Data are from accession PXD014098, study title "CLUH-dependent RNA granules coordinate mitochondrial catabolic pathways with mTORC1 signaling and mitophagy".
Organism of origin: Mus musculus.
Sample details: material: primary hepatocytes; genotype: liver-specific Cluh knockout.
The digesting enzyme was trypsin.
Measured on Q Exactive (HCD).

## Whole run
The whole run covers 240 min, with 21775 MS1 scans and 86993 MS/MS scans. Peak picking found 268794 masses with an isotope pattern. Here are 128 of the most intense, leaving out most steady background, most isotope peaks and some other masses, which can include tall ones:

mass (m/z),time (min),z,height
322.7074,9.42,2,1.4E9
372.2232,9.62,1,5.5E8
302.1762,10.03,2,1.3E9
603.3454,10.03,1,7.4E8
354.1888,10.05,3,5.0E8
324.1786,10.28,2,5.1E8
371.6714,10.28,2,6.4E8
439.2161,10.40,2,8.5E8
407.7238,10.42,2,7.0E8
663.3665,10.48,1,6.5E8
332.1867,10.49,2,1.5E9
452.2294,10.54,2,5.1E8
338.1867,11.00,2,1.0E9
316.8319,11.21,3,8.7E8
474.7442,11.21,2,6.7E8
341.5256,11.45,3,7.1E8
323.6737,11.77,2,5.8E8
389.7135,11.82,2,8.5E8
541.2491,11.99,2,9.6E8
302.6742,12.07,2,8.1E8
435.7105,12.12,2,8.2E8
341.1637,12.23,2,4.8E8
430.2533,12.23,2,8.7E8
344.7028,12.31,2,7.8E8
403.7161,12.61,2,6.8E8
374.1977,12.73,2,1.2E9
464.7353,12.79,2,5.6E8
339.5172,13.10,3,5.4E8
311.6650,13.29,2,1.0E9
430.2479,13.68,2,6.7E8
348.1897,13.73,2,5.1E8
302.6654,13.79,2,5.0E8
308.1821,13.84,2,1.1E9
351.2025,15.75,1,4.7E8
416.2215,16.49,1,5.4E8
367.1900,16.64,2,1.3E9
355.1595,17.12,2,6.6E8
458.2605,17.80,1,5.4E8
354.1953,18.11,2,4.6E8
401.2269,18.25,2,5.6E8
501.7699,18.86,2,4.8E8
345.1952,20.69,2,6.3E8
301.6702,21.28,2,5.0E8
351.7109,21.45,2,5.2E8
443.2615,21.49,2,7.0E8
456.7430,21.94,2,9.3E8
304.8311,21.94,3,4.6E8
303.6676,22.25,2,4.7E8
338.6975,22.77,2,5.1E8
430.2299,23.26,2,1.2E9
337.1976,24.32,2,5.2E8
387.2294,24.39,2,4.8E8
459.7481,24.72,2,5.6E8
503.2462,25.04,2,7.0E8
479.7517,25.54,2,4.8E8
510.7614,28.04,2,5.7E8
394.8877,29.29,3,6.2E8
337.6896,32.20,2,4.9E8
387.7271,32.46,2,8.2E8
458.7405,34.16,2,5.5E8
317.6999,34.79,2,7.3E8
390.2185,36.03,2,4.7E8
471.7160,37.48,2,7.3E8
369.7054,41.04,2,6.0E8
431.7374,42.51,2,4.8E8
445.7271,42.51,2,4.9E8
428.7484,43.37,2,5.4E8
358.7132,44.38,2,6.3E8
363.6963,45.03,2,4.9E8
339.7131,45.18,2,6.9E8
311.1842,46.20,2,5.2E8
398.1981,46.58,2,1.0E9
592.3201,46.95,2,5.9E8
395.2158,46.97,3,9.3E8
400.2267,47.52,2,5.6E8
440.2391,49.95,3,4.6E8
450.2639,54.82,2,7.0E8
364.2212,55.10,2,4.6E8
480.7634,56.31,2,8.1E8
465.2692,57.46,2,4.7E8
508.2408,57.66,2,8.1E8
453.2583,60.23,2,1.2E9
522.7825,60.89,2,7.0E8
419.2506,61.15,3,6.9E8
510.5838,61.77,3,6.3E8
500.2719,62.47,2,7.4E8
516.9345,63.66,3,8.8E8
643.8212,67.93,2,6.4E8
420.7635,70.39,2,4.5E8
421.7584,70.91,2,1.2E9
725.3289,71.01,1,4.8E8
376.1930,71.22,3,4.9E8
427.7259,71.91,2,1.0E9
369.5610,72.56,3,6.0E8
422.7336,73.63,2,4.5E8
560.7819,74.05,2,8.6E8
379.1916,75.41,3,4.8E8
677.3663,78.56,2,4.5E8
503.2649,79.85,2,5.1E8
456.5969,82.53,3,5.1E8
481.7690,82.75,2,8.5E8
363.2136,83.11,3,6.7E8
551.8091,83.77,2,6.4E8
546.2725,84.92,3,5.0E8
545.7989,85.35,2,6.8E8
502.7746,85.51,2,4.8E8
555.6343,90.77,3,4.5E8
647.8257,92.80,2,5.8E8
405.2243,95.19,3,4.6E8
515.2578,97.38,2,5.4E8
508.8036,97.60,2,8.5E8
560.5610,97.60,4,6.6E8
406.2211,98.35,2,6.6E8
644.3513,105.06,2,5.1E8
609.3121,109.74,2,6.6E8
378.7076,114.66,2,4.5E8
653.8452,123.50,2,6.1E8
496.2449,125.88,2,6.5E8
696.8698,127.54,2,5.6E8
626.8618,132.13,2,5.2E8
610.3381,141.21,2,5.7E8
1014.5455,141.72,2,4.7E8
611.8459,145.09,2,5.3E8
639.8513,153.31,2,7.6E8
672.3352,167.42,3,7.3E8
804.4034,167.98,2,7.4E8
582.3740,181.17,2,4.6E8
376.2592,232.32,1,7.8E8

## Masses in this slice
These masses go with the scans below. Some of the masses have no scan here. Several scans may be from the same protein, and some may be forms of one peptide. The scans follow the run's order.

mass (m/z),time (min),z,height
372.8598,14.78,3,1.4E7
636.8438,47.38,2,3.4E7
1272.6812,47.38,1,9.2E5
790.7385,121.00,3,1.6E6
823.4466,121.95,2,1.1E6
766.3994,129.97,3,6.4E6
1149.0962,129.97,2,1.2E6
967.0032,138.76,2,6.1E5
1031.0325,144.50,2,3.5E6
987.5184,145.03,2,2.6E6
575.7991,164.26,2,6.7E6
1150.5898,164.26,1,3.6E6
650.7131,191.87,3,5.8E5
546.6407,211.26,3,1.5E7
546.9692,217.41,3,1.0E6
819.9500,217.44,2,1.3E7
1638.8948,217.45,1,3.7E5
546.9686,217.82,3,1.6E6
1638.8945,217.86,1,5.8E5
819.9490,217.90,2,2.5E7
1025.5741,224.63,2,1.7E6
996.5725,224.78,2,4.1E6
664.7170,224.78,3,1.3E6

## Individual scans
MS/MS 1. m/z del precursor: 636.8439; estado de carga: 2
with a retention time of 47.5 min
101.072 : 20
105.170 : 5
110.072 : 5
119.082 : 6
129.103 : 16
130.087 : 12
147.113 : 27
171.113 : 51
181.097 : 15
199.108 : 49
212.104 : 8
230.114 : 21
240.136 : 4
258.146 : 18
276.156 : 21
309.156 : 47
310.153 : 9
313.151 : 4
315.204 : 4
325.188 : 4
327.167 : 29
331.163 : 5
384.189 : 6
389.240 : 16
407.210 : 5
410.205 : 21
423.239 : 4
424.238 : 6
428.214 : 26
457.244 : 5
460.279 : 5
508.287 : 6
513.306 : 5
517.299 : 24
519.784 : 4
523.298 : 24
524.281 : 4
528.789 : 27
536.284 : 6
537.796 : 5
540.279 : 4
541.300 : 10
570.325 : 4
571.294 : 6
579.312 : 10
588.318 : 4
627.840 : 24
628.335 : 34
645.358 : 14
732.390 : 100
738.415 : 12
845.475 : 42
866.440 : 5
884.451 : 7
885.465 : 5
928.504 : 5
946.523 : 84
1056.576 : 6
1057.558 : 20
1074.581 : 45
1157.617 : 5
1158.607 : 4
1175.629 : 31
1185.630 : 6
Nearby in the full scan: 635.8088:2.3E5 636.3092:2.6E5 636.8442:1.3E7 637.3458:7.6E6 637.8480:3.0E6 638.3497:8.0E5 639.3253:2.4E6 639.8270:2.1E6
First choice: PTQTISQGAIEK - 0.99
Protein: Carbamoyl-phosphate synthase [ammonia], mitochondrial (Cps1, Q8C196)
Assignments:
101.072 : 20 [imm. Q]
105.170 : 5 [?]
110.072 : 5 [?]
119.082 : 6 [?]
129.103 : 16 [y1-H2O]
130.087 : 12 [y1-NH3]
147.113 : 27 [y1]
171.113 : 51 [a2]
181.097 : 15 [b2-H2O]
199.108 : 49 [b2]
212.104 : 8 [TQ-H2O internal]
230.114 : 21 [TQ internal]
240.136 : 4 [?]
258.146 : 18 [y2-H2O]
276.156 : 21 [y2]
309.156 : 47 [b3-H2O]
310.153 : 9 [?]
313.151 : 4 [TQT-H2O internal]
315.204 : 4 [?]
325.188 : 4 [?]
327.167 : 29 [b3]
331.163 : 5 [TQT internal]
384.189 : 6 [?]
389.240 : 16 [y3]
407.210 : 5 [?]
410.205 : 21 [b4-H2O]
423.239 : 4 [y8 2+]
424.238 : 6 [?]
428.214 : 26 [b4]
457.244 : 5 [?]
460.279 : 5 [y4]
508.287 : 6 [?]
513.306 : 5 [a5]
517.299 : 24 [y5]
519.784 : 4 [?]
523.298 : 24 [?]
524.281 : 4 [?]
528.789 : 27 [y10-H2O 2+]
536.284 : 6 [?]
537.796 : 5 [y10 2+]
540.279 : 4 [?]
541.300 : 10 [b5]
570.325 : 4 [?]
571.294 : 6 [?]
579.312 : 10 [y11-H2O 2+]
588.318 : 4 [y11 2+]
627.840 : 24 [precursor-H2O 2+]
628.335 : 34 [b6]
645.358 : 14 [y6]
732.390 : 100 [y7]
738.415 : 12 [?]
845.475 : 42 [y8]
866.440 : 5 [b9-H2O]
884.451 : 7 [b9]
885.465 : 5 [?]
928.504 : 5 [y9-H2O]
946.523 : 84 [y9]
1056.576 : 6 [y10-H2O]
1057.558 : 20 [y10-NH3]
1074.581 : 45 [y10]
1157.617 : 5 [y11-H2O]
1158.607 : 4 [y11-NH3]
1175.629 : 31 [y11]
1185.630 : 6 [?]

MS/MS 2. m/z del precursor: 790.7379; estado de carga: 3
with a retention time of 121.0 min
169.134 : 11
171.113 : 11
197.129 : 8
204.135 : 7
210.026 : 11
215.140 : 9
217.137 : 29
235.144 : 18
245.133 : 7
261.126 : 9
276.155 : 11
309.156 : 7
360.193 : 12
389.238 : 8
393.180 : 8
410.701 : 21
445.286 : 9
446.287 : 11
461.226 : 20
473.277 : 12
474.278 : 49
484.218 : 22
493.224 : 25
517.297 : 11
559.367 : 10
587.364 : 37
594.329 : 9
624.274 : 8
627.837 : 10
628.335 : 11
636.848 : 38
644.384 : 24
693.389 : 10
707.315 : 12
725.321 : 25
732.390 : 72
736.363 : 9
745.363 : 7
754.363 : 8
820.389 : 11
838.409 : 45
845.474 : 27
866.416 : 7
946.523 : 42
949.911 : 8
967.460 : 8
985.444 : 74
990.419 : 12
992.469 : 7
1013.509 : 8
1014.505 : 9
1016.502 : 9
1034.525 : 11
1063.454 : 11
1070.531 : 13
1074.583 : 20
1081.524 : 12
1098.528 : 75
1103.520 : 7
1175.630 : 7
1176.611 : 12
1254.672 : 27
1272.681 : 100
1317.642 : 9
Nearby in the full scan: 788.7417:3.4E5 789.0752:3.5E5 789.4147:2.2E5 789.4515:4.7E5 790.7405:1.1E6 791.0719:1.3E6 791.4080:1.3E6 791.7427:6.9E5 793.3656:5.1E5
Against scan 1, this peptide measures about 1097.52 Da heavier. The peaks in common include that scan's y2, y3, y5, y7, y8, y9, y10 and y11.
First choice: GVHSGDATLM(ox)LPTQTISQGAIEK - 0.99
Protein: Carbamoyl-phosphate synthase [ammonia], mitochondrial (Cps1, Q8C196)
Assignments:
169.134 : 11 [?]
171.113 : 11 [?]
197.129 : 8 [TL-H2O internal]
204.135 : 7 [?]
210.026 : 11 [?]
215.140 : 9 [TL internal]
217.137 : 29 [?]
235.144 : 18 [?]
245.133 : 7 [?]
261.126 : 9 [LM(ox) internal]
276.155 : 11 [y2]
309.156 : 7 [?]
360.193 : 12 [?]
389.238 : 8 [y3]
393.180 : 8 [?]
410.701 : 21 [b9-H2O 2+]
445.286 : 9 [?]
446.287 : 11 [?]
461.226 : 20 [?]
473.277 : 12 [?]
474.278 : 49 [?]
484.218 : 22 [b10-H2O 2+]
493.224 : 25 [b10 2+]
517.297 : 11 [y5]
559.367 : 10 [?]
587.364 : 37 [?]
594.329 : 9 [?]
624.274 : 8 [b7]
627.837 : 10 [y12-H2O 2+]
628.335 : 11 [y6-NH3]
636.848 : 38 [y12 2+]
644.384 : 24 [?]
693.389 : 10 [y13 2+]
707.315 : 12 [b8-H2O]
725.321 : 25 [b8]
732.390 : 72 [y7]
736.363 : 9 [?]
745.363 : 7 [?]
754.363 : 8 [b15-H2O 2+]
820.389 : 11 [b9-H2O]
838.409 : 45 [b9]
845.474 : 27 [y8]
866.416 : 7 [?]
946.523 : 42 [y9]
949.911 : 8 [?]
967.460 : 8 [?]
985.444 : 74 [b10]
990.419 : 12 [?]
992.469 : 7 [?]
1013.509 : 8 [?]
1014.505 : 9 [?]
1016.502 : 9 [?]
1034.525 : 11 [b11-CH4SO]
1063.454 : 11 [?]
1070.531 : 13 [a11]
1074.583 : 20 [y10]
1081.524 : 12 [?]
1098.528 : 75 [b11]
1103.520 : 7 [?]
1175.630 : 7 [y11]
1176.611 : 12 [?]
1254.672 : 27 [y12-H2O]
1272.681 : 100 [y12]
1317.642 : 9 [?]

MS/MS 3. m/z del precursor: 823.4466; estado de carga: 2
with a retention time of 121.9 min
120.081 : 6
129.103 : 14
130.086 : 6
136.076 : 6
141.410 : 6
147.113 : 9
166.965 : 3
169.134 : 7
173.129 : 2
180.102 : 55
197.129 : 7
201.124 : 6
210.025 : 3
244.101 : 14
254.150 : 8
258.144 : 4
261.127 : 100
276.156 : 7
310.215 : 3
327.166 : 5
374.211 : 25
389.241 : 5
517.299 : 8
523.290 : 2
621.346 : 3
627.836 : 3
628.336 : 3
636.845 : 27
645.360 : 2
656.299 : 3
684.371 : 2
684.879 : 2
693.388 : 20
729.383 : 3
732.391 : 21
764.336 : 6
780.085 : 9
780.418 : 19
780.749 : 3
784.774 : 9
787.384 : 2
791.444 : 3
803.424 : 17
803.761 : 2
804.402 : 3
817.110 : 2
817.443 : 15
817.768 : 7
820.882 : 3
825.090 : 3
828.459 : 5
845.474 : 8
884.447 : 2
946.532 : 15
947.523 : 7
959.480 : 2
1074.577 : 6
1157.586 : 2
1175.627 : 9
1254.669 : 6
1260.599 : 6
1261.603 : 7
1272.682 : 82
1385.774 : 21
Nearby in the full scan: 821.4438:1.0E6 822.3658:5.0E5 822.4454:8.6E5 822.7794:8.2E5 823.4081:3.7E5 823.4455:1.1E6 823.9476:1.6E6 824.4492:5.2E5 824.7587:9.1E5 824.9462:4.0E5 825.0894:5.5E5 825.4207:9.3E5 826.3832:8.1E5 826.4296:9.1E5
Compared with scan 2, the neutral mass is about 724.31 Da lighter. Recurring here: scan 2's y5, y7, y8, y10, y11, y12, y12 2+ and y13 2+. Shifted by that mass: that scan's b10 to 261.127 (b2 here), b11 to 374.211 (b3 here).
First choice: LM(ox)LPTQTISQGAIEK - 0.99
Protein: Carbamoyl-phosphate synthase [ammonia], mitochondrial (Cps1, Q8C196)
Assignments:
120.081 : 6 [?]
129.103 : 14 [y1-H2O]
130.086 : 6 [y1-NH3]
136.076 : 6 [?]
141.410 : 6 [?]
147.113 : 9 [y1]
166.965 : 3 [?]
169.134 : 7 [?]
173.129 : 2 [IS-CO internal]
180.102 : 55 [?]
197.129 : 7 [b2-CH4SO]
201.124 : 6 [IS internal]
210.025 : 3 [?]
244.101 : 14 [?]
254.150 : 8 [?]
258.144 : 4 [y2-H2O]
261.127 : 100 [b2]
276.156 : 7 [y2]
310.215 : 3 [b3-CH4SO]
327.166 : 5 [PTQ internal]
374.211 : 25 [b3]
389.241 : 5 [y3]
517.299 : 8 [y5]
523.290 : 2 [?]
621.346 : 3 [?]
627.836 : 3 [y12-H2O 2+]
628.336 : 3 [y6-NH3]
636.845 : 27 [y12 2+]
645.360 : 2 [y6]
656.299 : 3 [?]
684.371 : 2 [?]
684.879 : 2 [y13-NH3 2+]
693.388 : 20 [y13 2+]
729.383 : 3 [?]
732.391 : 21 [y7]
764.336 : 6 [?]
780.085 : 9 [?]
780.418 : 19 [?]
780.749 : 3 [?]
784.774 : 9 [?]
787.384 : 2 [?]
791.444 : 3 [precursor-CH4SO 2+]
803.424 : 17 [?]
803.761 : 2 [?]
804.402 : 3 [?]
817.110 : 2 [?]
817.443 : 15 [?]
817.768 : 7 [?]
820.882 : 3 [?]
825.090 : 3 [?]
828.459 : 5 [?]
845.474 : 8 [y8]
884.447 : 2 [?]
946.532 : 15 [?]
947.523 : 7 [?]
959.480 : 2 [?]
1074.577 : 6 [y10]
1157.586 : 2 [?]
1175.627 : 9 [y11]
1254.669 : 6 [y12-H2O]
1260.599 : 6 [?]
1261.603 : 7 [?]
1272.682 : 82 [y12]
1385.774 : 21 [y13]

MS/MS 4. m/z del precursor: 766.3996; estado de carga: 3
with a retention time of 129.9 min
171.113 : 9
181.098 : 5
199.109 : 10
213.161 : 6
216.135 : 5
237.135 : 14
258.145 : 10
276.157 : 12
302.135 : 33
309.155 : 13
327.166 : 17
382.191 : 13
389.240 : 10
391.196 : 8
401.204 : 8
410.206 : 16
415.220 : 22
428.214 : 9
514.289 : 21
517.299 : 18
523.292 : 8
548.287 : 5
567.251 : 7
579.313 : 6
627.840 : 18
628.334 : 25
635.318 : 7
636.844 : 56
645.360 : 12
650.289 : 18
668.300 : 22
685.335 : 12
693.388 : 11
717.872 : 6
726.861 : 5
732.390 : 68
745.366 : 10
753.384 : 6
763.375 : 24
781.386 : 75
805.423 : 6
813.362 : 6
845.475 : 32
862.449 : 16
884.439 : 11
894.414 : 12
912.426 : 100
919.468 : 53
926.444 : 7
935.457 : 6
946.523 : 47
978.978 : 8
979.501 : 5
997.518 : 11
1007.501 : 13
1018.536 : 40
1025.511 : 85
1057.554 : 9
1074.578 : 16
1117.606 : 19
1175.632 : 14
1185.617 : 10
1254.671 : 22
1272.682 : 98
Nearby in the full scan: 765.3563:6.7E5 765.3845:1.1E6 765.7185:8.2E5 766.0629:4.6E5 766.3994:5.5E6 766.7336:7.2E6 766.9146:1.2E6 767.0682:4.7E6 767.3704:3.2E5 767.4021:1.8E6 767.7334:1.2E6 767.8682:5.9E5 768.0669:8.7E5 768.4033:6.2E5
Against scan 1, the neutral mass is about 1024.50 Da heavier. Recurring here: scan 1's y3, y5, y6, y7, y8, y9, y10 and y11.
First choice: VHSGDATLMLPTQTISQGAIEK - 0.99
Protein: Carbamoyl-phosphate synthase [ammonia], mitochondrial (Cps1, Q8C196)
Assignments:
171.113 : 9 [PT-CO internal]
181.098 : 5 [PT-H2O internal]
199.109 : 10 [PT internal]
213.161 : 6 [?]
216.135 : 5 [?]
237.135 : 14 [b2]
258.145 : 10 [y2-H2O]
276.157 : 12 [y2]
302.135 : 33 [?]
309.155 : 13 [PTQ-H2O internal]
327.166 : 17 [PTQ internal]
382.191 : 13 [b8-H2O 2+]
389.240 : 10 [y3]
391.196 : 8 [b8 2+]
401.204 : 8 [DATL internal]
410.206 : 16 [?]
415.220 : 22 [?]
428.214 : 9 [PTQT internal]
514.289 : 21 [?]
517.299 : 18 [y5]
523.292 : 8 [?]
548.287 : 5 [?]
567.251 : 7 [b6]
579.313 : 6 [y11-H2O 2+]
627.840 : 18 [y12-H2O 2+]
628.334 : 25 [y6-NH3]
635.318 : 7 [?]
636.844 : 56 [y12 2+]
645.360 : 12 [y6]
650.289 : 18 [b7-H2O]
668.300 : 22 [b7]
685.335 : 12 [?]
693.388 : 11 [y13 2+]
717.872 : 6 [?]
726.861 : 5 [b14 2+]
732.390 : 68 [y7]
745.366 : 10 [?]
753.384 : 6 [?]
763.375 : 24 [b8-H2O]
781.386 : 75 [b8]
805.423 : 6 [?]
813.362 : 6 [?]
845.475 : 32 [y8]
862.449 : 16 [?]
884.439 : 11 [?]
894.414 : 12 [b9-H2O]
912.426 : 100 [b9]
919.468 : 53 [b18 2+]
926.444 : 7 [?]
935.457 : 6 [?]
946.523 : 47 [y9]
978.978 : 8 [?]
979.501 : 5 [?]
997.518 : 11 [a10]
1007.501 : 13 [b10-H2O]
1018.536 : 40 [?]
1025.511 : 85 [b10]
1057.554 : 9 [y10-NH3]
1074.578 : 16 [y10]
1117.606 : 19 [?]
1175.632 : 14 [y11]
1185.617 : 10 [?]
1254.671 : 22 [y12-H2O]
1272.682 : 98 [y12]

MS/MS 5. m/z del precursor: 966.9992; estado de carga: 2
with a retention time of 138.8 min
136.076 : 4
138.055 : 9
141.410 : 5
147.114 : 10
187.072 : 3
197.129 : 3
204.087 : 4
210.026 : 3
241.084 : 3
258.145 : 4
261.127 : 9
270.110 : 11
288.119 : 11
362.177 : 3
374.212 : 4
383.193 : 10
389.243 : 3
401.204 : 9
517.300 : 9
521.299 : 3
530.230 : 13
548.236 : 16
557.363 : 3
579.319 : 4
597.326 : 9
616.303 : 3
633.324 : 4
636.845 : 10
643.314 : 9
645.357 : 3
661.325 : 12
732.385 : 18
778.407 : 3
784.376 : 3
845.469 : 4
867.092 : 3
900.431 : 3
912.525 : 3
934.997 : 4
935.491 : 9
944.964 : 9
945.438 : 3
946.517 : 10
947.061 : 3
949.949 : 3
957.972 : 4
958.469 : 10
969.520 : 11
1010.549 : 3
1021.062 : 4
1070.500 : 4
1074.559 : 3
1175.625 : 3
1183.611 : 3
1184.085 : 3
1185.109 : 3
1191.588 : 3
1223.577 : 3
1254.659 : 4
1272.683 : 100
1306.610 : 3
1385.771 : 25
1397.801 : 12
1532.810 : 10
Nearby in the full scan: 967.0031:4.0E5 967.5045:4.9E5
Compared with scan 3, the neutral mass is about 287.11 Da heavier. Recurring here: that scan's y6, y7, y8, y10, y11, y12, y12 2+ and y13. Moved by the same mass: that scan's b2 to 548.236 (b5 here), b3 to 661.325 (b6 here).
First choice: DATLM(ox)LPTQTISQGAIEK - 0.99
Protein: Carbamoyl-phosphate synthase [ammonia], mitochondrial (Cps1, Q8C196)
Assignments:
136.076 : 4 [?]
138.055 : 9 [?]
141.410 : 5 [?]
147.114 : 10 [y1]
187.072 : 3 [b2]
197.129 : 3 [?]
204.087 : 4 [?]
210.026 : 3 [?]
241.084 : 3 [?]
258.145 : 4 [y2-H2O]
261.127 : 9 [LM(ox) internal]
270.110 : 11 [b3-H2O]
288.119 : 11 [b3]
362.177 : 3 [TLM(ox) internal]
374.212 : 4 [LM(ox)L internal]
383.193 : 10 [b4-H2O]
389.243 : 3 [y3]
401.204 : 9 [b4]
517.300 : 9 [y5]
521.299 : 3 [?]
530.230 : 13 [b5-H2O]
548.236 : 16 [b5]
557.363 : 3 [?]
579.319 : 4 [y11-H2O 2+]
597.326 : 9 [b6-CH4SO]
616.303 : 3 [?]
633.324 : 4 [a6]
636.845 : 10 [y12 2+]
643.314 : 9 [b6-H2O]
645.357 : 3 [y6]
661.325 : 12 [b6]
732.385 : 18 [y7]
778.407 : 3 [?]
784.376 : 3 [?]
845.469 : 4 [y8]
867.092 : 3 [?]
900.431 : 3 [?]
912.525 : 3 [?]
934.997 : 4 [precursor-CH4SO 2+]
935.491 : 9 [precursor-CH4SO 2+ iso1]
944.964 : 9 [?]
945.438 : 3 [?]
946.517 : 10 [y9]
947.061 : 3 [?]
949.949 : 3 [?]
957.972 : 4 [?]
958.469 : 10 [precursor-NH3 2+]
969.520 : 11 [?]
1010.549 : 3 [?]
1021.062 : 4 [?]
1070.500 : 4 [b10-H2O]
1074.559 : 3 [y10]
1175.625 : 3 [y11]
1183.611 : 3 [b11-H2O]
1184.085 : 3 [?]
1185.109 : 3 [?]
1191.588 : 3 [?]
1223.577 : 3 [?]
1254.659 : 4 [y12-H2O]
1272.683 : 100 [y12]
1306.610 : 3 [?]
1385.771 : 25 [y13]
1397.801 : 12 [?]
1532.810 : 10 [y14]

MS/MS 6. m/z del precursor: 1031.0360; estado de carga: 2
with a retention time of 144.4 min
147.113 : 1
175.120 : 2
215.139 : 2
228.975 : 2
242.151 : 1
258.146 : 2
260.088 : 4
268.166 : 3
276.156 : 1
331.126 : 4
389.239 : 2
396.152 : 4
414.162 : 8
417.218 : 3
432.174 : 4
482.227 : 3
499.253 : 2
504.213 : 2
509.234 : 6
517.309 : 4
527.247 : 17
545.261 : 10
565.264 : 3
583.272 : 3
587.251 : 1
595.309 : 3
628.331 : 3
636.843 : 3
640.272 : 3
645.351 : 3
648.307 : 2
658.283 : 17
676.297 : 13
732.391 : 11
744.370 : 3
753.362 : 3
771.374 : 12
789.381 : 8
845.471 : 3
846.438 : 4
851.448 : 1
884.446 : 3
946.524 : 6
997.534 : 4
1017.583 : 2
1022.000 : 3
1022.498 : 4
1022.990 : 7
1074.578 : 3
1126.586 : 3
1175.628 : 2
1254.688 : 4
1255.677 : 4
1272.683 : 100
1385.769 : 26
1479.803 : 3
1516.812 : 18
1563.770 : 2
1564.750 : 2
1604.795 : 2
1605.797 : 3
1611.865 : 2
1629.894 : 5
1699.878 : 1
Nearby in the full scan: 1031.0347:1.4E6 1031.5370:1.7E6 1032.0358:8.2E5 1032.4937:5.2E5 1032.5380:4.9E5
Relative to scan 4, the neutral mass is about 236.12 Da lighter. The peaks in common include scan 4's y6, y7, y8, y9, y10, y11, y12 and y12 2+. Shifted by that mass: scan 4's b6 to 331.126 (b4 here), b7 to 432.174 (b5 here), b8 to 545.261 (b6 here), b9 to 676.297 (b7 here), b10 to 789.381 (b8 here).
First choice: SGDATLMLPTQTISQGAIEK - 0.99
Protein: Carbamoyl-phosphate synthase [ammonia], mitochondrial (Cps1, Q8C196)
Assignments:
147.113 : 1 [y1]
175.120 : 2 [?]
215.139 : 2 [TL internal]
228.975 : 2 [?]
242.151 : 1 [GAI internal]
258.146 : 2 [y2-H2O]
260.088 : 4 [b3]
268.166 : 3 [?]
276.156 : 1 [y2]
331.126 : 4 [b4]
389.239 : 2 [y3]
396.152 : 4 [?]
414.162 : 8 [b5-H2O]
417.218 : 3 [ATLM internal]
432.174 : 4 [b5]
482.227 : 3 [?]
499.253 : 2 [?]
504.213 : 2 [?]
509.234 : 6 [?]
517.309 : 4 [?]
527.247 : 17 [b6-H2O]
545.261 : 10 [b6]
565.264 : 3 [?]
583.272 : 3 [?]
587.251 : 1 [?]
595.309 : 3 [?]
628.331 : 3 [y6-NH3]
636.843 : 3 [y12 2+]
640.272 : 3 [?]
645.351 : 3 [y6]
648.307 : 2 [a7]
658.283 : 17 [b7-H2O]
676.297 : 13 [b7]
732.391 : 11 [y7]
744.370 : 3 [?]
753.362 : 3 [?]
771.374 : 12 [b8-H2O]
789.381 : 8 [b8]
845.471 : 3 [y8]
846.438 : 4 [?]
851.448 : 1 [?]
884.446 : 3 [?]
946.524 : 6 [y9]
997.534 : 4 [?]
1017.583 : 2 [?]
1022.000 : 3 [?]
1022.498 : 4 [?]
1022.990 : 7 [?]
1074.578 : 3 [y10]
1126.586 : 3 [?]
1175.628 : 2 [y11]
1254.688 : 4 [?]
1255.677 : 4 [?]
1272.683 : 100 [y12]
1385.769 : 26 [y13]
1479.803 : 3 [?]
1516.812 : 18 [y14]
1563.770 : 2 [?]
1564.750 : 2 [?]
1604.795 : 2 [?]
1605.797 : 3 [?]
1611.865 : 2 [y15-H2O]
1629.894 : 5 [y15]
1699.878 : 1 [?]

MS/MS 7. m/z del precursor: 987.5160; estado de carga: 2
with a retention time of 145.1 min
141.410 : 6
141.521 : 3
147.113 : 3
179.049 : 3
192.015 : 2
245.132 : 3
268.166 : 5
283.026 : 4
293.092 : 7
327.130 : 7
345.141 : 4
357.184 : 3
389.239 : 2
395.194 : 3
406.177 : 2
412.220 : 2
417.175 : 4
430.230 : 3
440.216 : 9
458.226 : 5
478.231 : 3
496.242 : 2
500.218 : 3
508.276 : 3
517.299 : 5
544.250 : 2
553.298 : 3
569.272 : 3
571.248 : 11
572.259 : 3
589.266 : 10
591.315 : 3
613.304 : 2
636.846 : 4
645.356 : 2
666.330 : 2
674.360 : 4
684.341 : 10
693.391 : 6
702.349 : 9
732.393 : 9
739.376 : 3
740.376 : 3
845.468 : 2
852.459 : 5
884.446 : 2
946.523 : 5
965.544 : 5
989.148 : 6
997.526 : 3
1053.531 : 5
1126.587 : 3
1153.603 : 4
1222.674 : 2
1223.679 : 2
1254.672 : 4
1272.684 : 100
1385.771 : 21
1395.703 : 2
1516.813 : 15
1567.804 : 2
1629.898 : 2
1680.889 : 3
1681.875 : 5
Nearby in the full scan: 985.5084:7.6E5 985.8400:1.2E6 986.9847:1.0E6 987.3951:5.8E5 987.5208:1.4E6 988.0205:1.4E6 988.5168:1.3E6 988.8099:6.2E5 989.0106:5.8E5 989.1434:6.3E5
Compared with scan 6, this peptide measures about 87.04 Da lighter. The peaks in common include scan 6's y7, y8, y9, y12, y12 2+, y13, y14 and y15. Shifted by that mass: that scan's b5 to 345.141 (b4 here), b6 to 458.226 (b5 here), b7 to 589.266 (b6 here), b8 to 702.349 (b7 here).
First choice: GDATLMLPTQTISQGAIEK - 0.99
Protein: Carbamoyl-phosphate synthase [ammonia], mitochondrial (Cps1, Q8C196)
Assignments:
141.410 : 6 [?]
141.521 : 3 [?]
147.113 : 3 [y1]
179.049 : 3 [?]
192.015 : 2 [?]
245.132 : 3 [LM internal]
268.166 : 5 [?]
283.026 : 4 [?]
293.092 : 7 [?]
327.130 : 7 [b4-H2O]
345.141 : 4 [b4]
357.184 : 3 [?]
389.239 : 2 [y3]
395.194 : 3 [?]
406.177 : 2 [?]
412.220 : 2 [?]
417.175 : 4 [?]
430.230 : 3 [a5]
440.216 : 9 [b5-H2O]
458.226 : 5 [b5]
478.231 : 3 [?]
496.242 : 2 [?]
500.218 : 3 [?]
508.276 : 3 [?]
517.299 : 5 [y5]
544.250 : 2 [?]
553.298 : 3 [?]
569.272 : 3 [?]
571.248 : 11 [b6-H2O]
572.259 : 3 [?]
589.266 : 10 [b6]
591.315 : 3 [?]
613.304 : 2 [?]
636.846 : 4 [y12 2+]
645.356 : 2 [y6]
666.330 : 2 [?]
674.360 : 4 [a7]
684.341 : 10 [b7-H2O]
693.391 : 6 [y13 2+]
702.349 : 9 [b7]
732.393 : 9 [y7]
739.376 : 3 [?]
740.376 : 3 [?]
845.468 : 2 [y8]
852.459 : 5 [?]
884.446 : 2 [?]
946.523 : 5 [y9]
965.544 : 5 [?]
989.148 : 6 [?]
997.526 : 3 [?]
1053.531 : 5 [?]
1126.587 : 3 [?]
1153.603 : 4 [?]
1222.674 : 2 [?]
1223.679 : 2 [?]
1254.672 : 4 [y12-H2O]
1272.684 : 100 [y12]
1385.771 : 21 [y13]
1395.703 : 2 [?]
1516.813 : 15 [y14]
1567.804 : 2 [b16-H2O]
1629.898 : 2 [y15]
1680.889 : 3 [b17-H2O]
1681.875 : 5 [b17-NH3]

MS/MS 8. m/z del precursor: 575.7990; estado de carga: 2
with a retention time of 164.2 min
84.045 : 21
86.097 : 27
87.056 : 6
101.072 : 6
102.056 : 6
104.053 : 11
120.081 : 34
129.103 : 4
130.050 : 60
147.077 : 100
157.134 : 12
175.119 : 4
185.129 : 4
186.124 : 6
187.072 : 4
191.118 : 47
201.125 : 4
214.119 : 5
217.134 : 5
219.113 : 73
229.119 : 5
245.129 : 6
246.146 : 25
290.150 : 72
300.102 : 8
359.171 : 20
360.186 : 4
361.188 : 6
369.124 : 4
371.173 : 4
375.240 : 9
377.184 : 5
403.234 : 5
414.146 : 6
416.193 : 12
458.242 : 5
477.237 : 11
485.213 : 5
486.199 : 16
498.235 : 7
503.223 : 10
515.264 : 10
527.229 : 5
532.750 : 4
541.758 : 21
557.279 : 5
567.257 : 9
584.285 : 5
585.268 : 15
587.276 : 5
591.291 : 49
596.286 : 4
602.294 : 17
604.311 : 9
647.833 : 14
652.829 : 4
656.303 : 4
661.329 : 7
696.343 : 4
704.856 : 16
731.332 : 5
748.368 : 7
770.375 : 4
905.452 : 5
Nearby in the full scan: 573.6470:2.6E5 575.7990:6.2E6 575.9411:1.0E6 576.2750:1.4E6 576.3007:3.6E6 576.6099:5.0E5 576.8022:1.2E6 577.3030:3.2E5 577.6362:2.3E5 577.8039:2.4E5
First choice: AFAISGPFNVQ - 0.99
Protein: Carbamoyl-phosphate synthase [ammonia], mitochondrial (Cps1, Q8C196)
Assignments:
84.045 : 21 [imm. Q-NH3]
86.097 : 27 [imm. L/I]
87.056 : 6 [imm. N]
101.072 : 6 [imm. Q]
102.056 : 6 [?]
104.053 : 11 [?]
120.081 : 34 [imm. F]
129.103 : 4 [?]
130.050 : 60 [y1-NH3]
147.077 : 100 [y1]
157.134 : 12 [AI-CO internal]
175.119 : 4 [?]
185.129 : 4 [AI internal]
186.124 : 6 [NV-CO internal]
187.072 : 4 [?]
191.118 : 47 [a2]
201.125 : 4 [IS internal]
214.119 : 5 [NV internal]
217.134 : 5 [PF-CO internal]
219.113 : 73 [b2]
229.119 : 5 [y2-NH3]
245.129 : 6 [PF internal]
246.146 : 25 [y2]
290.150 : 72 [b3]
300.102 : 8 [?]
359.171 : 20 [PFN internal]
360.186 : 4 [y3]
361.188 : 6 [FNV internal]
369.124 : 4 [?]
371.173 : 4 [?]
375.240 : 9 [a4]
377.184 : 5 [?]
403.234 : 5 [b4]
414.146 : 6 [?]
416.193 : 12 [GPFN internal]
458.242 : 5 [PFNV internal]
477.237 : 11 [?]
485.213 : 5 [?]
486.199 : 16 [?]
498.235 : 7 [?]
503.223 : 10 [?]
515.264 : 10 [?]
527.229 : 5 [?]
532.750 : 4 [?]
541.758 : 21 [?]
557.279 : 5 [?]
567.257 : 9 [?]
584.285 : 5 [?]
585.268 : 15 [?]
587.276 : 5 [?]
591.291 : 49 [?]
596.286 : 4 [?]
602.294 : 17 [?]
604.311 : 9 [y5]
647.833 : 14 [?]
652.829 : 4 [?]
656.303 : 4 [?]
661.329 : 7 [y6]
696.343 : 4 [?]
704.856 : 16 [?]
731.332 : 5 [y7-NH3]
748.368 : 7 [y7]
770.375 : 4 [?]
905.452 : 5 [b9]

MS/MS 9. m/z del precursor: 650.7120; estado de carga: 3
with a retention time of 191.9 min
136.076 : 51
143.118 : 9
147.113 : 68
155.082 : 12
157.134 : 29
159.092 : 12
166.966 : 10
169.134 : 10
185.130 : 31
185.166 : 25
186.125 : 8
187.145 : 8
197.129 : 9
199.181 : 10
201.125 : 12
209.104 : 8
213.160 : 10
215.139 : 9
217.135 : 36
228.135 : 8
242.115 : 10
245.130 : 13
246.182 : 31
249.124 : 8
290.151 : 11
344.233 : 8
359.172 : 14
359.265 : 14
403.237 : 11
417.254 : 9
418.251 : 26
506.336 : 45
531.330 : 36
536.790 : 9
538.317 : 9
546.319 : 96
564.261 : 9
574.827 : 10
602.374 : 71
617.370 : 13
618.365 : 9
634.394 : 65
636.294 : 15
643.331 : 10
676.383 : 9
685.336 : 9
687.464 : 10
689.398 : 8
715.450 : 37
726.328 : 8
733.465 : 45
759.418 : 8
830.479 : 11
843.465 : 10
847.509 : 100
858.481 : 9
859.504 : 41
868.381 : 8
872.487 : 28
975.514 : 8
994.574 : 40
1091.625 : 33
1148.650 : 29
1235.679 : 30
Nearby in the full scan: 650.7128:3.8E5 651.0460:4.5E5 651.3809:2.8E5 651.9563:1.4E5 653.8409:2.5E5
First choice: IAKAFAISGPFNVQFLVK - 0.99
Protein: Carbamoyl-phosphate synthase [ammonia], mitochondrial (Cps1, Q8C196)
Assignments:
136.076 : 51 [?]
143.118 : 9 [?]
147.113 : 68 [y1]
155.082 : 12 [GP internal]
157.134 : 29 [a2]
159.092 : 12 [?]
166.966 : 10 [?]
169.134 : 10 [?]
185.130 : 31 [b2]
185.166 : 25 [LV-CO internal]
186.125 : 8 [?]
187.145 : 8 [?]
197.129 : 9 [?]
199.181 : 10 [?]
201.125 : 12 [IS internal]
209.104 : 8 [?]
213.160 : 10 [LV internal]
215.139 : 9 [?]
217.135 : 36 [PF-CO internal]
228.135 : 8 [VQ internal]
242.115 : 10 [SGP internal]
245.130 : 13 [PF internal]
246.182 : 31 [y2]
249.124 : 8 [?]
290.151 : 11 [AFA internal]
344.233 : 8 [?]
359.172 : 14 [PFN internal]
359.265 : 14 [y3]
403.237 : 11 [AFAI internal]
417.254 : 9 [?]
418.251 : 26 [?]
506.336 : 45 [y4]
531.330 : 36 [b5]
536.790 : 9 [?]
538.317 : 9 [?]
546.319 : 96 [y9 2+]
564.261 : 9 [?]
574.827 : 10 [y10 2+]
602.374 : 71 [b6]
617.370 : 13 [y5-NH3]
618.365 : 9 [?]
634.394 : 65 [y5]
636.294 : 15 [?]
643.331 : 10 [?]
676.383 : 9 [?]
685.336 : 9 [?]
687.464 : 10 [?]
689.398 : 8 [?]
715.450 : 37 [b7]
726.328 : 8 [?]
733.465 : 45 [y6]
759.418 : 8 [?]
830.479 : 11 [y7-NH3]
843.465 : 10 [?]
847.509 : 100 [y7]
858.481 : 9 [?]
859.504 : 41 [b9]
868.381 : 8 [?]
872.487 : 28 [?]
975.514 : 8 [?]
994.574 : 40 [y8]
1091.625 : 33 [y9]
1148.650 : 29 [y10]
1235.679 : 30 [y11]

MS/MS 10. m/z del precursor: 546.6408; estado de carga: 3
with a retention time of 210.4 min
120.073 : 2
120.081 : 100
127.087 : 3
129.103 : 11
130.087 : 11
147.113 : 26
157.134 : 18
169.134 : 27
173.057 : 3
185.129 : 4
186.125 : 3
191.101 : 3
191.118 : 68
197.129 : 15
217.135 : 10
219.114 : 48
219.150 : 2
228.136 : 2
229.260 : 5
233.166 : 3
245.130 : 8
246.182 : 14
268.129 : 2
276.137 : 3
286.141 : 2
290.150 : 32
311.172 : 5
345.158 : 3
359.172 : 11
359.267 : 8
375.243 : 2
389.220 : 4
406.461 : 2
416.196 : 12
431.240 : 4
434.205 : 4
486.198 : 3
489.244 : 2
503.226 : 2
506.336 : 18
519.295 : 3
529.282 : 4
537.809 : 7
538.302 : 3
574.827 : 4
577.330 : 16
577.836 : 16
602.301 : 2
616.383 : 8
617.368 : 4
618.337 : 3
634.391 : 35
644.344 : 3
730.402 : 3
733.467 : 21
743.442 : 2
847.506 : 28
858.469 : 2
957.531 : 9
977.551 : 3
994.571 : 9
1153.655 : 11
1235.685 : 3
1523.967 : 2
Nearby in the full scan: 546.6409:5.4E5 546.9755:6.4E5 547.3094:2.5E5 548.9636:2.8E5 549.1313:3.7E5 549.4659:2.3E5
Compared with scan 9, the neutral mass is about 312.21 Da lighter. Shared peaks include scan 9's y3, y4, y5, y6, y7, y8, y10 2+ and y11. Moved by the same mass: that scan's b5 to 219.114 (b2 here).
First choice: AFAISGPFNVQFLVK - 0.99
Protein: Carbamoyl-phosphate synthase [ammonia], mitochondrial (Cps1, Q8C196)
Assignments:
120.073 : 2 [?]
120.081 : 100 [imm. F]
127.087 : 3 [?]
129.103 : 11 [y1-H2O]
130.087 : 11 [y1-NH3]
147.113 : 26 [y1]
157.134 : 18 [AI-CO internal]
169.134 : 27 [?]
173.057 : 3 [?]
185.129 : 4 [AI internal]
186.125 : 3 [?]
191.101 : 3 [?]
191.118 : 68 [a2]
197.129 : 15 [?]
217.135 : 10 [PF-CO internal]
219.114 : 48 [b2]
219.150 : 2 [?]
228.136 : 2 [VQ internal]
229.260 : 5 [?]
233.166 : 3 [?]
245.130 : 8 [PF internal]
246.182 : 14 [y2]
268.129 : 2 [?]
276.137 : 3 [QF internal]
286.141 : 2 [?]
290.150 : 32 [b3]
311.172 : 5 [?]
345.158 : 3 [?]
359.172 : 11 [PFN internal]
359.267 : 8 [y3]
375.243 : 2 [?]
389.220 : 4 [QFL internal]
406.461 : 2 [?]
416.196 : 12 [GPFN internal]
431.240 : 4 [?]
434.205 : 4 [?]
486.198 : 3 [?]
489.244 : 2 [FNVQ internal]
503.226 : 2 [?]
506.336 : 18 [y4]
519.295 : 3 [?]
529.282 : 4 [b6-H2O]
537.809 : 7 [y9-NH3 2+]
538.302 : 3 [?]
574.827 : 4 [y10 2+]
577.330 : 16 [?]
577.836 : 16 [?]
602.301 : 2 [?]
616.383 : 8 [?]
617.368 : 4 [y5-NH3]
618.337 : 3 [y11 2+]
634.391 : 35 [y5]
644.344 : 3 [b7]
730.402 : 3 [?]
733.467 : 21 [y6]
743.442 : 2 [?]
847.506 : 28 [y7]
858.469 : 2 [?]
957.531 : 9 [?]
977.551 : 3 [y8-NH3]
994.571 : 9 [y8]
1153.655 : 11 [?]
1235.685 : 3 [y11]
1523.967 : 2 [?]

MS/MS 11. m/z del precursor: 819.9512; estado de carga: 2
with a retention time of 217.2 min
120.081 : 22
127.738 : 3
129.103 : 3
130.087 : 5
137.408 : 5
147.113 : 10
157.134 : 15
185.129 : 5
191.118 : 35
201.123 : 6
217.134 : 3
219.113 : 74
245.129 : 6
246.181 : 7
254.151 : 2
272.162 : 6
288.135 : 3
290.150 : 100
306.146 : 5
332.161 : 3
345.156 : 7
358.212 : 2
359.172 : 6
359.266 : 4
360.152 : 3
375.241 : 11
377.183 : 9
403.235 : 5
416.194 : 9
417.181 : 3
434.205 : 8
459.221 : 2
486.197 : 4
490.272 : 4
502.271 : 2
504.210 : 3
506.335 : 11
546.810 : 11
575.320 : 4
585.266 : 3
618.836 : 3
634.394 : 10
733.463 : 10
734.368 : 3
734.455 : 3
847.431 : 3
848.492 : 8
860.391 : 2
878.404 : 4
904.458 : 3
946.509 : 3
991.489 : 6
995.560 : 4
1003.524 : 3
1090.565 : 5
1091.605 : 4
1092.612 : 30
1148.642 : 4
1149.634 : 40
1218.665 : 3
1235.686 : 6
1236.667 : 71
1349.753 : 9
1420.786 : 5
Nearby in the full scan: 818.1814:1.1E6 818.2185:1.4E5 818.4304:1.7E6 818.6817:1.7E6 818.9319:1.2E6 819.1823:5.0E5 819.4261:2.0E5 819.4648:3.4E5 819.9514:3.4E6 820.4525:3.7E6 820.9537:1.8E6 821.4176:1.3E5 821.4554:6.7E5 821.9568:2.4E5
Compared with scan 10, the neutral mass is about 0.99 Da heavier. Recurring here: scan 10's b2, b3, y1, y2, y3, y4, y5 and y6. Shifted by that mass, divided by the ion's charge: scan 10's y7 to 848.492, y8 to 995.560, y10 2+ to 575.320, y11 to 1236.667, y11 2+ to 618.836.
First choice: AFAISGPFN(deam)VQFLVK - 0.98
Protein: Carbamoyl-phosphate synthase [ammonia], mitochondrial (Cps1, Q8C196)
Assignments:
120.081 : 22 [imm. F]
127.738 : 3 [?]
129.103 : 3 [y1-H2O]
130.087 : 5 [y1-NH3]
137.408 : 5 [?]
147.113 : 10 [y1]
157.134 : 15 [AI-CO internal]
185.129 : 5 [AI internal]
191.118 : 35 [a2]
201.123 : 6 [IS internal]
217.134 : 3 [PF-CO internal]
219.113 : 74 [b2]
245.129 : 6 [PF internal]
246.181 : 7 [y2]
254.151 : 2 [AIS-H2O internal]
272.162 : 6 [AIS internal]
288.135 : 3 [?]
290.150 : 100 [b3]
306.146 : 5 [?]
332.161 : 3 [?]
345.156 : 7 [?]
358.212 : 2 [?]
359.172 : 6 [?]
359.266 : 4 [y3]
360.152 : 3 [?]
375.241 : 11 [a4]
377.183 : 9 [?]
403.235 : 5 [b4]
416.194 : 9 [?]
417.181 : 3 [GPFN(deam) internal]
434.205 : 8 [?]
459.221 : 2 [?]
486.197 : 4 [?]
490.272 : 4 [b5]
502.271 : 2 [?]
504.210 : 3 [?]
506.335 : 11 [y4]
546.810 : 11 [y9 2+]
575.320 : 4 [y10 2+]
585.266 : 3 [?]
618.836 : 3 [y11 2+]
634.394 : 10 [y5]
733.463 : 10 [y6]
734.368 : 3 [?]
734.455 : 3 [?]
847.431 : 3 [?]
848.492 : 8 [y7]
860.391 : 2 [?]
878.404 : 4 [?]
904.458 : 3 [?]
946.509 : 3 [?]
991.489 : 6 [?]
995.560 : 4 [y8]
1003.524 : 3 [?]
1090.565 : 5 [?]
1091.605 : 4 [?]
1092.612 : 30 [y9]
1148.642 : 4 [?]
1149.634 : 40 [y10]
1218.665 : 3 [y11-H2O]
1235.686 : 6 [?]
1236.667 : 71 [y11]
1349.753 : 9 [y12]
1420.786 : 5 [y13]

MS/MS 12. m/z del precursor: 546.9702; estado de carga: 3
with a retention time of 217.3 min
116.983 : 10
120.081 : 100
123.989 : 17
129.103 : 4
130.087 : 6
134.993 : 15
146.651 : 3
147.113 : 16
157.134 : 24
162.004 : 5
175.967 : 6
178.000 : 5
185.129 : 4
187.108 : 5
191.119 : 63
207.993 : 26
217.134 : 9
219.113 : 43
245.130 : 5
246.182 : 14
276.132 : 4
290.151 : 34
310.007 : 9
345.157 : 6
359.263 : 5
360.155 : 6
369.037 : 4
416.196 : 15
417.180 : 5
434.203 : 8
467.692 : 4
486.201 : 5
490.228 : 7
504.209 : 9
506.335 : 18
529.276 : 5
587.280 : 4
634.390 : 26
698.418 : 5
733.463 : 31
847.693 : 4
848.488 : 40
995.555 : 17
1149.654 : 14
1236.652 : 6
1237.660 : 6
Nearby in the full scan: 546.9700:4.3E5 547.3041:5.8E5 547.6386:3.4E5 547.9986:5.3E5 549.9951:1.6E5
The same neutral mass as scan 11, in a different charge state and at about the same time. Recurring here: that scan's y2, y3, y4, y5, y6, y7, y8 and y11.
First choice: AFAISGPFN(deam)VQFLVK - 0.99
Protein: Carbamoyl-phosphate synthase [ammonia], mitochondrial (Cps1, Q8C196)
Assignments:
116.983 : 10 [?]
120.081 : 100 [imm. F]
123.989 : 17 [?]
129.103 : 4 [y1-H2O]
130.087 : 6 [y1-NH3]
134.993 : 15 [?]
146.651 : 3 [?]
147.113 : 16 [y1]
157.134 : 24 [AI-CO internal]
162.004 : 5 [?]
175.967 : 6 [?]
178.000 : 5 [?]
185.129 : 4 [AI internal]
187.108 : 5 [?]
191.119 : 63 [a2]
207.993 : 26 [?]
217.134 : 9 [PF-CO internal]
219.113 : 43 [b2]
245.130 : 5 [PF internal]
246.182 : 14 [y2]
276.132 : 4 [QF internal]
290.151 : 34 [b3]
310.007 : 9 [?]
345.157 : 6 [?]
359.263 : 5 [y3]
360.155 : 6 [PFN(deam) internal]
369.037 : 4 [?]
416.196 : 15 [?]
417.180 : 5 [GPFN(deam) internal]
434.203 : 8 [?]
467.692 : 4 [?]
486.201 : 5 [?]
490.228 : 7 [FN(deam)VQ internal]
504.209 : 9 [?]
506.335 : 18 [y4]
529.276 : 5 [b6-H2O]
587.280 : 4 [PFN(deam)VQ internal]
634.390 : 26 [y5]
698.418 : 5 [?]
733.463 : 31 [y6]
847.693 : 4 [?]
848.488 : 40 [y7]
995.555 : 17 [y8]
1149.654 : 14 [?]
1236.652 : 6 [y11]
1237.660 : 6 [y11 iso1]

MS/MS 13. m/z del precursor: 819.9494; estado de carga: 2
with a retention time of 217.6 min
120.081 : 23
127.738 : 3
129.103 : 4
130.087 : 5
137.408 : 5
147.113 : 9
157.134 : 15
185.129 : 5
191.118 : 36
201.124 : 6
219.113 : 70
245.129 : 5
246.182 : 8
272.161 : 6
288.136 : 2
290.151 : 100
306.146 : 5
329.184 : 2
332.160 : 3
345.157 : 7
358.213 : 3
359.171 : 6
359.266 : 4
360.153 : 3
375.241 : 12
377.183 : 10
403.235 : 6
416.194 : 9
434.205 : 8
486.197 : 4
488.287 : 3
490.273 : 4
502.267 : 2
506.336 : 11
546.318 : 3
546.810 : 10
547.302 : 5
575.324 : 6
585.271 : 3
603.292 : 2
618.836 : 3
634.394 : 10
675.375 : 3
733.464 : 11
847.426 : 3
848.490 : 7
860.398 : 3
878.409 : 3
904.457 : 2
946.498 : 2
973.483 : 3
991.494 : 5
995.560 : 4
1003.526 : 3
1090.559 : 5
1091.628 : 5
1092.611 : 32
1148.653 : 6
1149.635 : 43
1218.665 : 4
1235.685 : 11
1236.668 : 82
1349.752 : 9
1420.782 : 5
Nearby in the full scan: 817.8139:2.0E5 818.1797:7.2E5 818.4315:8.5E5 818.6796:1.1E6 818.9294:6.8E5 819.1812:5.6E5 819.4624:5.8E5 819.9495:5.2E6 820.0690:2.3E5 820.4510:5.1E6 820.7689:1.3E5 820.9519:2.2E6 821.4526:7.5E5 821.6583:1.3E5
Same precursor as scan 11 and at about the same time. Shared peaks include that scan's y9, y9 2+, y10, y10 2+, y11, y11 2+, y12 and y13.
First choice: AFAISGPFN(deam)VQFLVK - 0.99
Protein: Carbamoyl-phosphate synthase [ammonia], mitochondrial (Cps1, Q8C196)
Assignments:
120.081 : 23 [imm. F]
127.738 : 3 [?]
129.103 : 4 [y1-H2O]
130.087 : 5 [y1-NH3]
137.408 : 5 [?]
147.113 : 9 [y1]
157.134 : 15 [AI-CO internal]
185.129 : 5 [AI internal]
191.118 : 36 [a2]
201.124 : 6 [IS internal]
219.113 : 70 [b2]
245.129 : 5 [PF internal]
246.182 : 8 [y2]
272.161 : 6 [AIS internal]
288.136 : 2 [?]
290.151 : 100 [b3]
306.146 : 5 [?]
329.184 : 2 [AISG internal]
332.160 : 3 [?]
345.157 : 7 [?]
358.213 : 3 [?]
359.171 : 6 [?]
359.266 : 4 [y3]
360.153 : 3 [PFN(deam) internal]
375.241 : 12 [a4]
377.183 : 10 [?]
403.235 : 6 [b4]
416.194 : 9 [?]
434.205 : 8 [?]
486.197 : 4 [?]
488.287 : 3 [VQFL internal]
490.273 : 4 [?]
502.267 : 2 [?]
506.336 : 11 [y4]
546.318 : 3 [?]
546.810 : 10 [y9 2+]
547.302 : 5 [?]
575.324 : 6 [y10 2+]
585.271 : 3 [?]
603.292 : 2 [?]
618.836 : 3 [y11 2+]
634.394 : 10 [y5]
675.375 : 3 [y12 2+]
733.464 : 11 [y6]
847.426 : 3 [?]
848.490 : 7 [y7]
860.398 : 3 [?]
878.409 : 3 [?]
904.457 : 2 [?]
946.498 : 2 [?]
973.483 : 3 [?]
991.494 : 5 [?]
995.560 : 4 [y8]
1003.526 : 3 [?]
1090.559 : 5 [?]
1091.628 : 5 [?]
1092.611 : 32 [y9]
1148.653 : 6 [?]
1149.635 : 43 [y10]
1218.665 : 4 [y11-H2O]
1235.685 : 11 [?]
1236.668 : 82 [y11]
1349.752 : 9 [y12]
1420.782 : 5 [y13]

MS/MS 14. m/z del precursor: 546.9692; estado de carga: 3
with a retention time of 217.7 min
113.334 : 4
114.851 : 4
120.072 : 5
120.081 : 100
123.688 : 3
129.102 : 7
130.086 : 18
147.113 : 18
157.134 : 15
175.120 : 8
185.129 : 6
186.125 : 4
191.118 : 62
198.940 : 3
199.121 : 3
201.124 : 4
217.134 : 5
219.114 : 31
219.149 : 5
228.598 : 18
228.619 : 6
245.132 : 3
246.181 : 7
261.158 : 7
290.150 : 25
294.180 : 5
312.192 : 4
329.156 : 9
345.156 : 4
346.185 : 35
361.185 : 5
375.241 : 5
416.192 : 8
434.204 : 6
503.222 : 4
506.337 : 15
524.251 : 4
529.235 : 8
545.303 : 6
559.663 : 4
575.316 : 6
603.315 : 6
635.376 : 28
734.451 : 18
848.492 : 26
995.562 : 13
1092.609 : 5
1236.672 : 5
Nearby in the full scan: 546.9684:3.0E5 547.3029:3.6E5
Same neutral mass as scan 13, at another charge and at about the same time. A modification may sit on another residue here, which would move the fragments between the two sites. Shared peaks include scan 13's y1, y2, y4, y7, y8, y9, y10 2+ and y11.
First choice: AFAISGPFNVQ(deam)FLVK - 0.99
Protein: Carbamoyl-phosphate synthase [ammonia], mitochondrial (Cps1, Q8C196)
Assignments:
113.334 : 4 [?]
114.851 : 4 [?]
120.072 : 5 [?]
120.081 : 100 [imm. F]
123.688 : 3 [?]
129.102 : 7 [y1-H2O]
130.086 : 18 [y1-NH3]
147.113 : 18 [y1]
157.134 : 15 [AI-CO internal]
175.120 : 8 [?]
185.129 : 6 [AI internal]
186.125 : 4 [?]
191.118 : 62 [a2]
198.940 : 3 [?]
199.121 : 3 [?]
201.124 : 4 [IS internal]
217.134 : 5 [?]
219.114 : 31 [b2]
219.149 : 5 [?]
228.598 : 18 [?]
228.619 : 6 [?]
245.132 : 3 [?]
246.181 : 7 [y2]
261.158 : 7 [FL internal]
290.150 : 25 [b3]
294.180 : 5 [?]
312.192 : 4 [?]
329.156 : 9 [?]
345.156 : 4 [?]
346.185 : 35 [?]
361.185 : 5 [FNV internal]
375.241 : 5 [?]
416.192 : 8 [GPFN internal]
434.204 : 6 [?]
503.222 : 4 [?]
506.337 : 15 [y4]
524.251 : 4 [?]
529.235 : 8 [?]
545.303 : 6 [?]
559.663 : 4 [?]
575.316 : 6 [y10 2+]
603.315 : 6 [?]
635.376 : 28 [y5]
734.451 : 18 [y6]
848.492 : 26 [y7]
995.562 : 13 [y8]
1092.609 : 5 [y9]
1236.672 : 5 [y11]

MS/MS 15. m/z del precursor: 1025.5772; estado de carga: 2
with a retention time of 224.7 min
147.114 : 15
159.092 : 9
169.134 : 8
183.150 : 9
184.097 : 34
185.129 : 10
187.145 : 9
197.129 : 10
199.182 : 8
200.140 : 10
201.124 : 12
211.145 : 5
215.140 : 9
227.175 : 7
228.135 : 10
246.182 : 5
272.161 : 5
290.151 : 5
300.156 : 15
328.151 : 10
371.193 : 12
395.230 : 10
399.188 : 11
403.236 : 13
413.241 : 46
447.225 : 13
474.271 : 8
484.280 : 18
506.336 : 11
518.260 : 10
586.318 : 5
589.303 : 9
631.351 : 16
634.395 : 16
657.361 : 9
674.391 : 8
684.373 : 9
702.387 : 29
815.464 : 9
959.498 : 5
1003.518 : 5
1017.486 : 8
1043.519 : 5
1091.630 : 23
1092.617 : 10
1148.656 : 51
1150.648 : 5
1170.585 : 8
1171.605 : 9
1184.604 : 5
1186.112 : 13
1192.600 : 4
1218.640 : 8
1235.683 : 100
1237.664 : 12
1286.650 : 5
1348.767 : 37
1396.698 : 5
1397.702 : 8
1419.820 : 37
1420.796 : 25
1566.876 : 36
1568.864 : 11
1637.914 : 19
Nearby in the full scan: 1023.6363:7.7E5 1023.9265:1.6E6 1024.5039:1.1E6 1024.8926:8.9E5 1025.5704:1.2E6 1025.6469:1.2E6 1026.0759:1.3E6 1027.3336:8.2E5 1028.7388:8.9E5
Relative to scan 9, the neutral mass is about 100.03 Da heavier. Recurring here: that scan's b2, y1, y2, y4, y5, y9, y10 and y11. Moved by the same mass: that scan's b5 to 631.351, b6 to 702.387, b7 to 815.464.
First choice: IAK(succ)AFAISGPFNVQFLVK - 0.90
Protein: Carbamoyl-phosphate synthase [ammonia], mitochondrial (Cps1, Q8C196)
Assignments:
147.114 : 15 [y1]
159.092 : 9 [?]
169.134 : 8 [?]
183.150 : 9 [?]
184.097 : 34 [?]
185.129 : 10 [b2]
187.145 : 9 [?]
197.129 : 10 [?]
199.182 : 8 [?]
200.140 : 10 [VQ-CO internal]
201.124 : 12 [IS internal]
211.145 : 5 [?]
215.140 : 9 [?]
227.175 : 7 [?]
228.135 : 10 [VQ internal]
246.182 : 5 [y2]
272.161 : 5 [AIS internal]
290.151 : 5 [AFA internal]
300.156 : 15 [AK(succ) internal]
328.151 : 10 [?]
371.193 : 12 [AK(succ)A internal]
395.230 : 10 [b3-H2O]
399.188 : 11 [?]
403.236 : 13 [AFAI internal]
413.241 : 46 [b3]
447.225 : 13 [K(succ)AF internal]
474.271 : 8 [?]
484.280 : 18 [b4]
506.336 : 11 [y4]
518.260 : 10 [AK(succ)AF internal]
586.318 : 5 [?]
589.303 : 9 [?]
631.351 : 16 [b5]
634.395 : 16 [y5]
657.361 : 9 [?]
674.391 : 8 [a6]
684.373 : 9 [b6-H2O]
702.387 : 29 [b6]
815.464 : 9 [b7]
959.498 : 5 [?]
1003.518 : 5 [?]
1017.486 : 8 [?]
1043.519 : 5 [?]
1091.630 : 23 [y9]
1092.617 : 10 [?]
1148.656 : 51 [y10]
1150.648 : 5 [?]
1170.585 : 8 [?]
1171.605 : 9 [?]
1184.604 : 5 [?]
1186.112 : 13 [?]
1192.600 : 4 [?]
1218.640 : 8 [?]
1235.683 : 100 [y11]
1237.664 : 12 [?]
1286.650 : 5 [?]
1348.767 : 37 [y12]
1396.698 : 5 [?]
1397.702 : 8 [?]
1419.820 : 37 [y13]
1420.796 : 25 [?]
1566.876 : 36 [y14]
1568.864 : 11 [?]
1637.914 : 19 [y15]

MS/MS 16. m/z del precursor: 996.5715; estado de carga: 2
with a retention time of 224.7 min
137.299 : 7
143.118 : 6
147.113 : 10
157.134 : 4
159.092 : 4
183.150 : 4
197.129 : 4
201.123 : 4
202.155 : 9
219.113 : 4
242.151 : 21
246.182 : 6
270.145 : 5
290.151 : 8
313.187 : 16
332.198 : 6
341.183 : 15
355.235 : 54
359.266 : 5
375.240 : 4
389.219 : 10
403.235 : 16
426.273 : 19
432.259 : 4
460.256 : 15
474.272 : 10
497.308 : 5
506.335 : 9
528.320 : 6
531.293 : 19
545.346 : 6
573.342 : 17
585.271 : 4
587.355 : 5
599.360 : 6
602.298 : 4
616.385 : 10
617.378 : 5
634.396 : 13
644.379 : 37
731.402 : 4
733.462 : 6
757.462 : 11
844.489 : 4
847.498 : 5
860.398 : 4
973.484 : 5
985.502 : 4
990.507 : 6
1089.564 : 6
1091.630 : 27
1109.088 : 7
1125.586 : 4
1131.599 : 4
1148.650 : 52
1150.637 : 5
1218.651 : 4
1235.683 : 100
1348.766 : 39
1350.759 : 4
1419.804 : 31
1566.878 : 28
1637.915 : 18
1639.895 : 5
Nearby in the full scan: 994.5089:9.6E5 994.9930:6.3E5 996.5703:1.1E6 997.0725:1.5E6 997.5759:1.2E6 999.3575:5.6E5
Against scan 9, the neutral mass is about 42.01 Da heavier. Shared peaks include that scan's y3, y4, y5, y6, y7, y9, y10 and y11. Shifted by that mass: that scan's b5 to 573.342, b6 to 644.379, b7 to 757.462.
First choice: IAK(ac)AFAISGPFNVQFLVK - 0.90
Protein: Carbamoyl-phosphate synthase [ammonia], mitochondrial (Cps1, Q8C196)
Assignments:
137.299 : 7 [?]
143.118 : 6 [imm. K(ac)]
147.113 : 10 [y1]
157.134 : 4 [a2]
159.092 : 4 [?]
183.150 : 4 [?]
197.129 : 4 [?]
201.123 : 4 [IS internal]
202.155 : 9 [?]
219.113 : 4 [AF internal]
242.151 : 21 [AK(ac) internal]
246.182 : 6 [y2]
270.145 : 5 [?]
290.151 : 8 [AFA internal]
313.187 : 16 [AK(ac)A internal]
332.198 : 6 [FAI internal]
341.183 : 15 [?]
355.235 : 54 [b3]
359.266 : 5 [y3]
375.240 : 4 [?]
389.219 : 10 [K(ac)AF internal]
403.235 : 16 [AFAI internal]
426.273 : 19 [b4]
432.259 : 4 [?]
460.256 : 15 [AK(ac)AF internal]
474.272 : 10 [?]
497.308 : 5 [?]
506.335 : 9 [y4]
528.320 : 6 [?]
531.293 : 19 [?]
545.346 : 6 [a5]
573.342 : 17 [b5]
585.271 : 4 [?]
587.355 : 5 [?]
599.360 : 6 [?]
602.298 : 4 [?]
616.385 : 10 [a6]
617.378 : 5 [?]
634.396 : 13 [y5]
644.379 : 37 [b6]
731.402 : 4 [?]
733.462 : 6 [y6]
757.462 : 11 [b7]
844.489 : 4 [b8]
847.498 : 5 [y7]
860.398 : 4 [?]
973.484 : 5 [?]
985.502 : 4 [?]
990.507 : 6 [?]
1089.564 : 6 [?]
1091.630 : 27 [y9]
1109.088 : 7 [?]
1125.586 : 4 [?]
1131.599 : 4 [?]
1148.650 : 52 [y10]
1150.637 : 5 [?]
1218.651 : 4 [y11-NH3]
1235.683 : 100 [y11]
1348.766 : 39 [y12]
1350.759 : 4 [?]
1419.804 : 31 [y13]
1566.878 : 28 [y14]
1637.915 : 18 [y15]
1639.895 : 5 [?]

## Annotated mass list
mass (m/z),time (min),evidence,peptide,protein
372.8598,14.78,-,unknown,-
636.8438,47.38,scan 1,PTQTISQGAIEK,Cps1
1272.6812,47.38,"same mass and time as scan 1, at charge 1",PTQTISQGAIEK,Cps1
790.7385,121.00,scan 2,GVHSGDATLM(ox)LPTQTISQGAIEK,Cps1
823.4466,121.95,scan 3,LM(ox)LPTQTISQGAIEK,Cps1
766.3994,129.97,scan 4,VHSGDATLMLPTQTISQGAIEK,Cps1
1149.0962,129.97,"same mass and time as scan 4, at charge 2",VHSGDATLMLPTQTISQGAIEK,Cps1
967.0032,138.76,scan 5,DATLM(ox)LPTQTISQGAIEK,Cps1
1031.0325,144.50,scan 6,SGDATLMLPTQTISQGAIEK,Cps1
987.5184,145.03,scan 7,GDATLMLPTQTISQGAIEK,Cps1
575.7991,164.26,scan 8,AFAISGPFNVQ,Cps1
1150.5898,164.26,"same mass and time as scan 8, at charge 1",AFAISGPFNVQ,Cps1
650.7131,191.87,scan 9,IAKAFAISGPFNVQFLVK,Cps1
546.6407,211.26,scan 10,AFAISGPFNVQFLVK,Cps1
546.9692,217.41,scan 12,AFAISGPFN(deam)VQFLVK,Cps1
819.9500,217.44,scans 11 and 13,AFAISGPFN(deam)VQFLVK,Cps1
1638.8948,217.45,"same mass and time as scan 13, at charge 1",AFAISGPFN(deam)VQFLVK,Cps1
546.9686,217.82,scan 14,AFAISGPFNVQ(deam)FLVK,Cps1
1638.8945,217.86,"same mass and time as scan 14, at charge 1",AFAISGPFNVQ(deam)FLVK,Cps1
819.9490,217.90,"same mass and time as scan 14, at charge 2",AFAISGPFNVQ(deam)FLVK,Cps1
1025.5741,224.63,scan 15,IAK(succ)AFAISGPFNVQFLVK,Cps1
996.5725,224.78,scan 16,IAK(ac)AFAISGPFNVQFLVK,Cps1
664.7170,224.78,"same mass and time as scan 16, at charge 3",IAK(ac)AFAISGPFNVQFLVK,Cps1

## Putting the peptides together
- Scans 1, 2, 3, 4, 5, 6, 7, 8, 9, 10, 11, 12, 13, 14, 15 and 16: 10 peptides of Carbamoyl-phosphate synthase [ammonia], mitochondrial (Cps1, Q8C196). These scans cover residues 1200-1222 and 1230-1247 of its 1500 residues.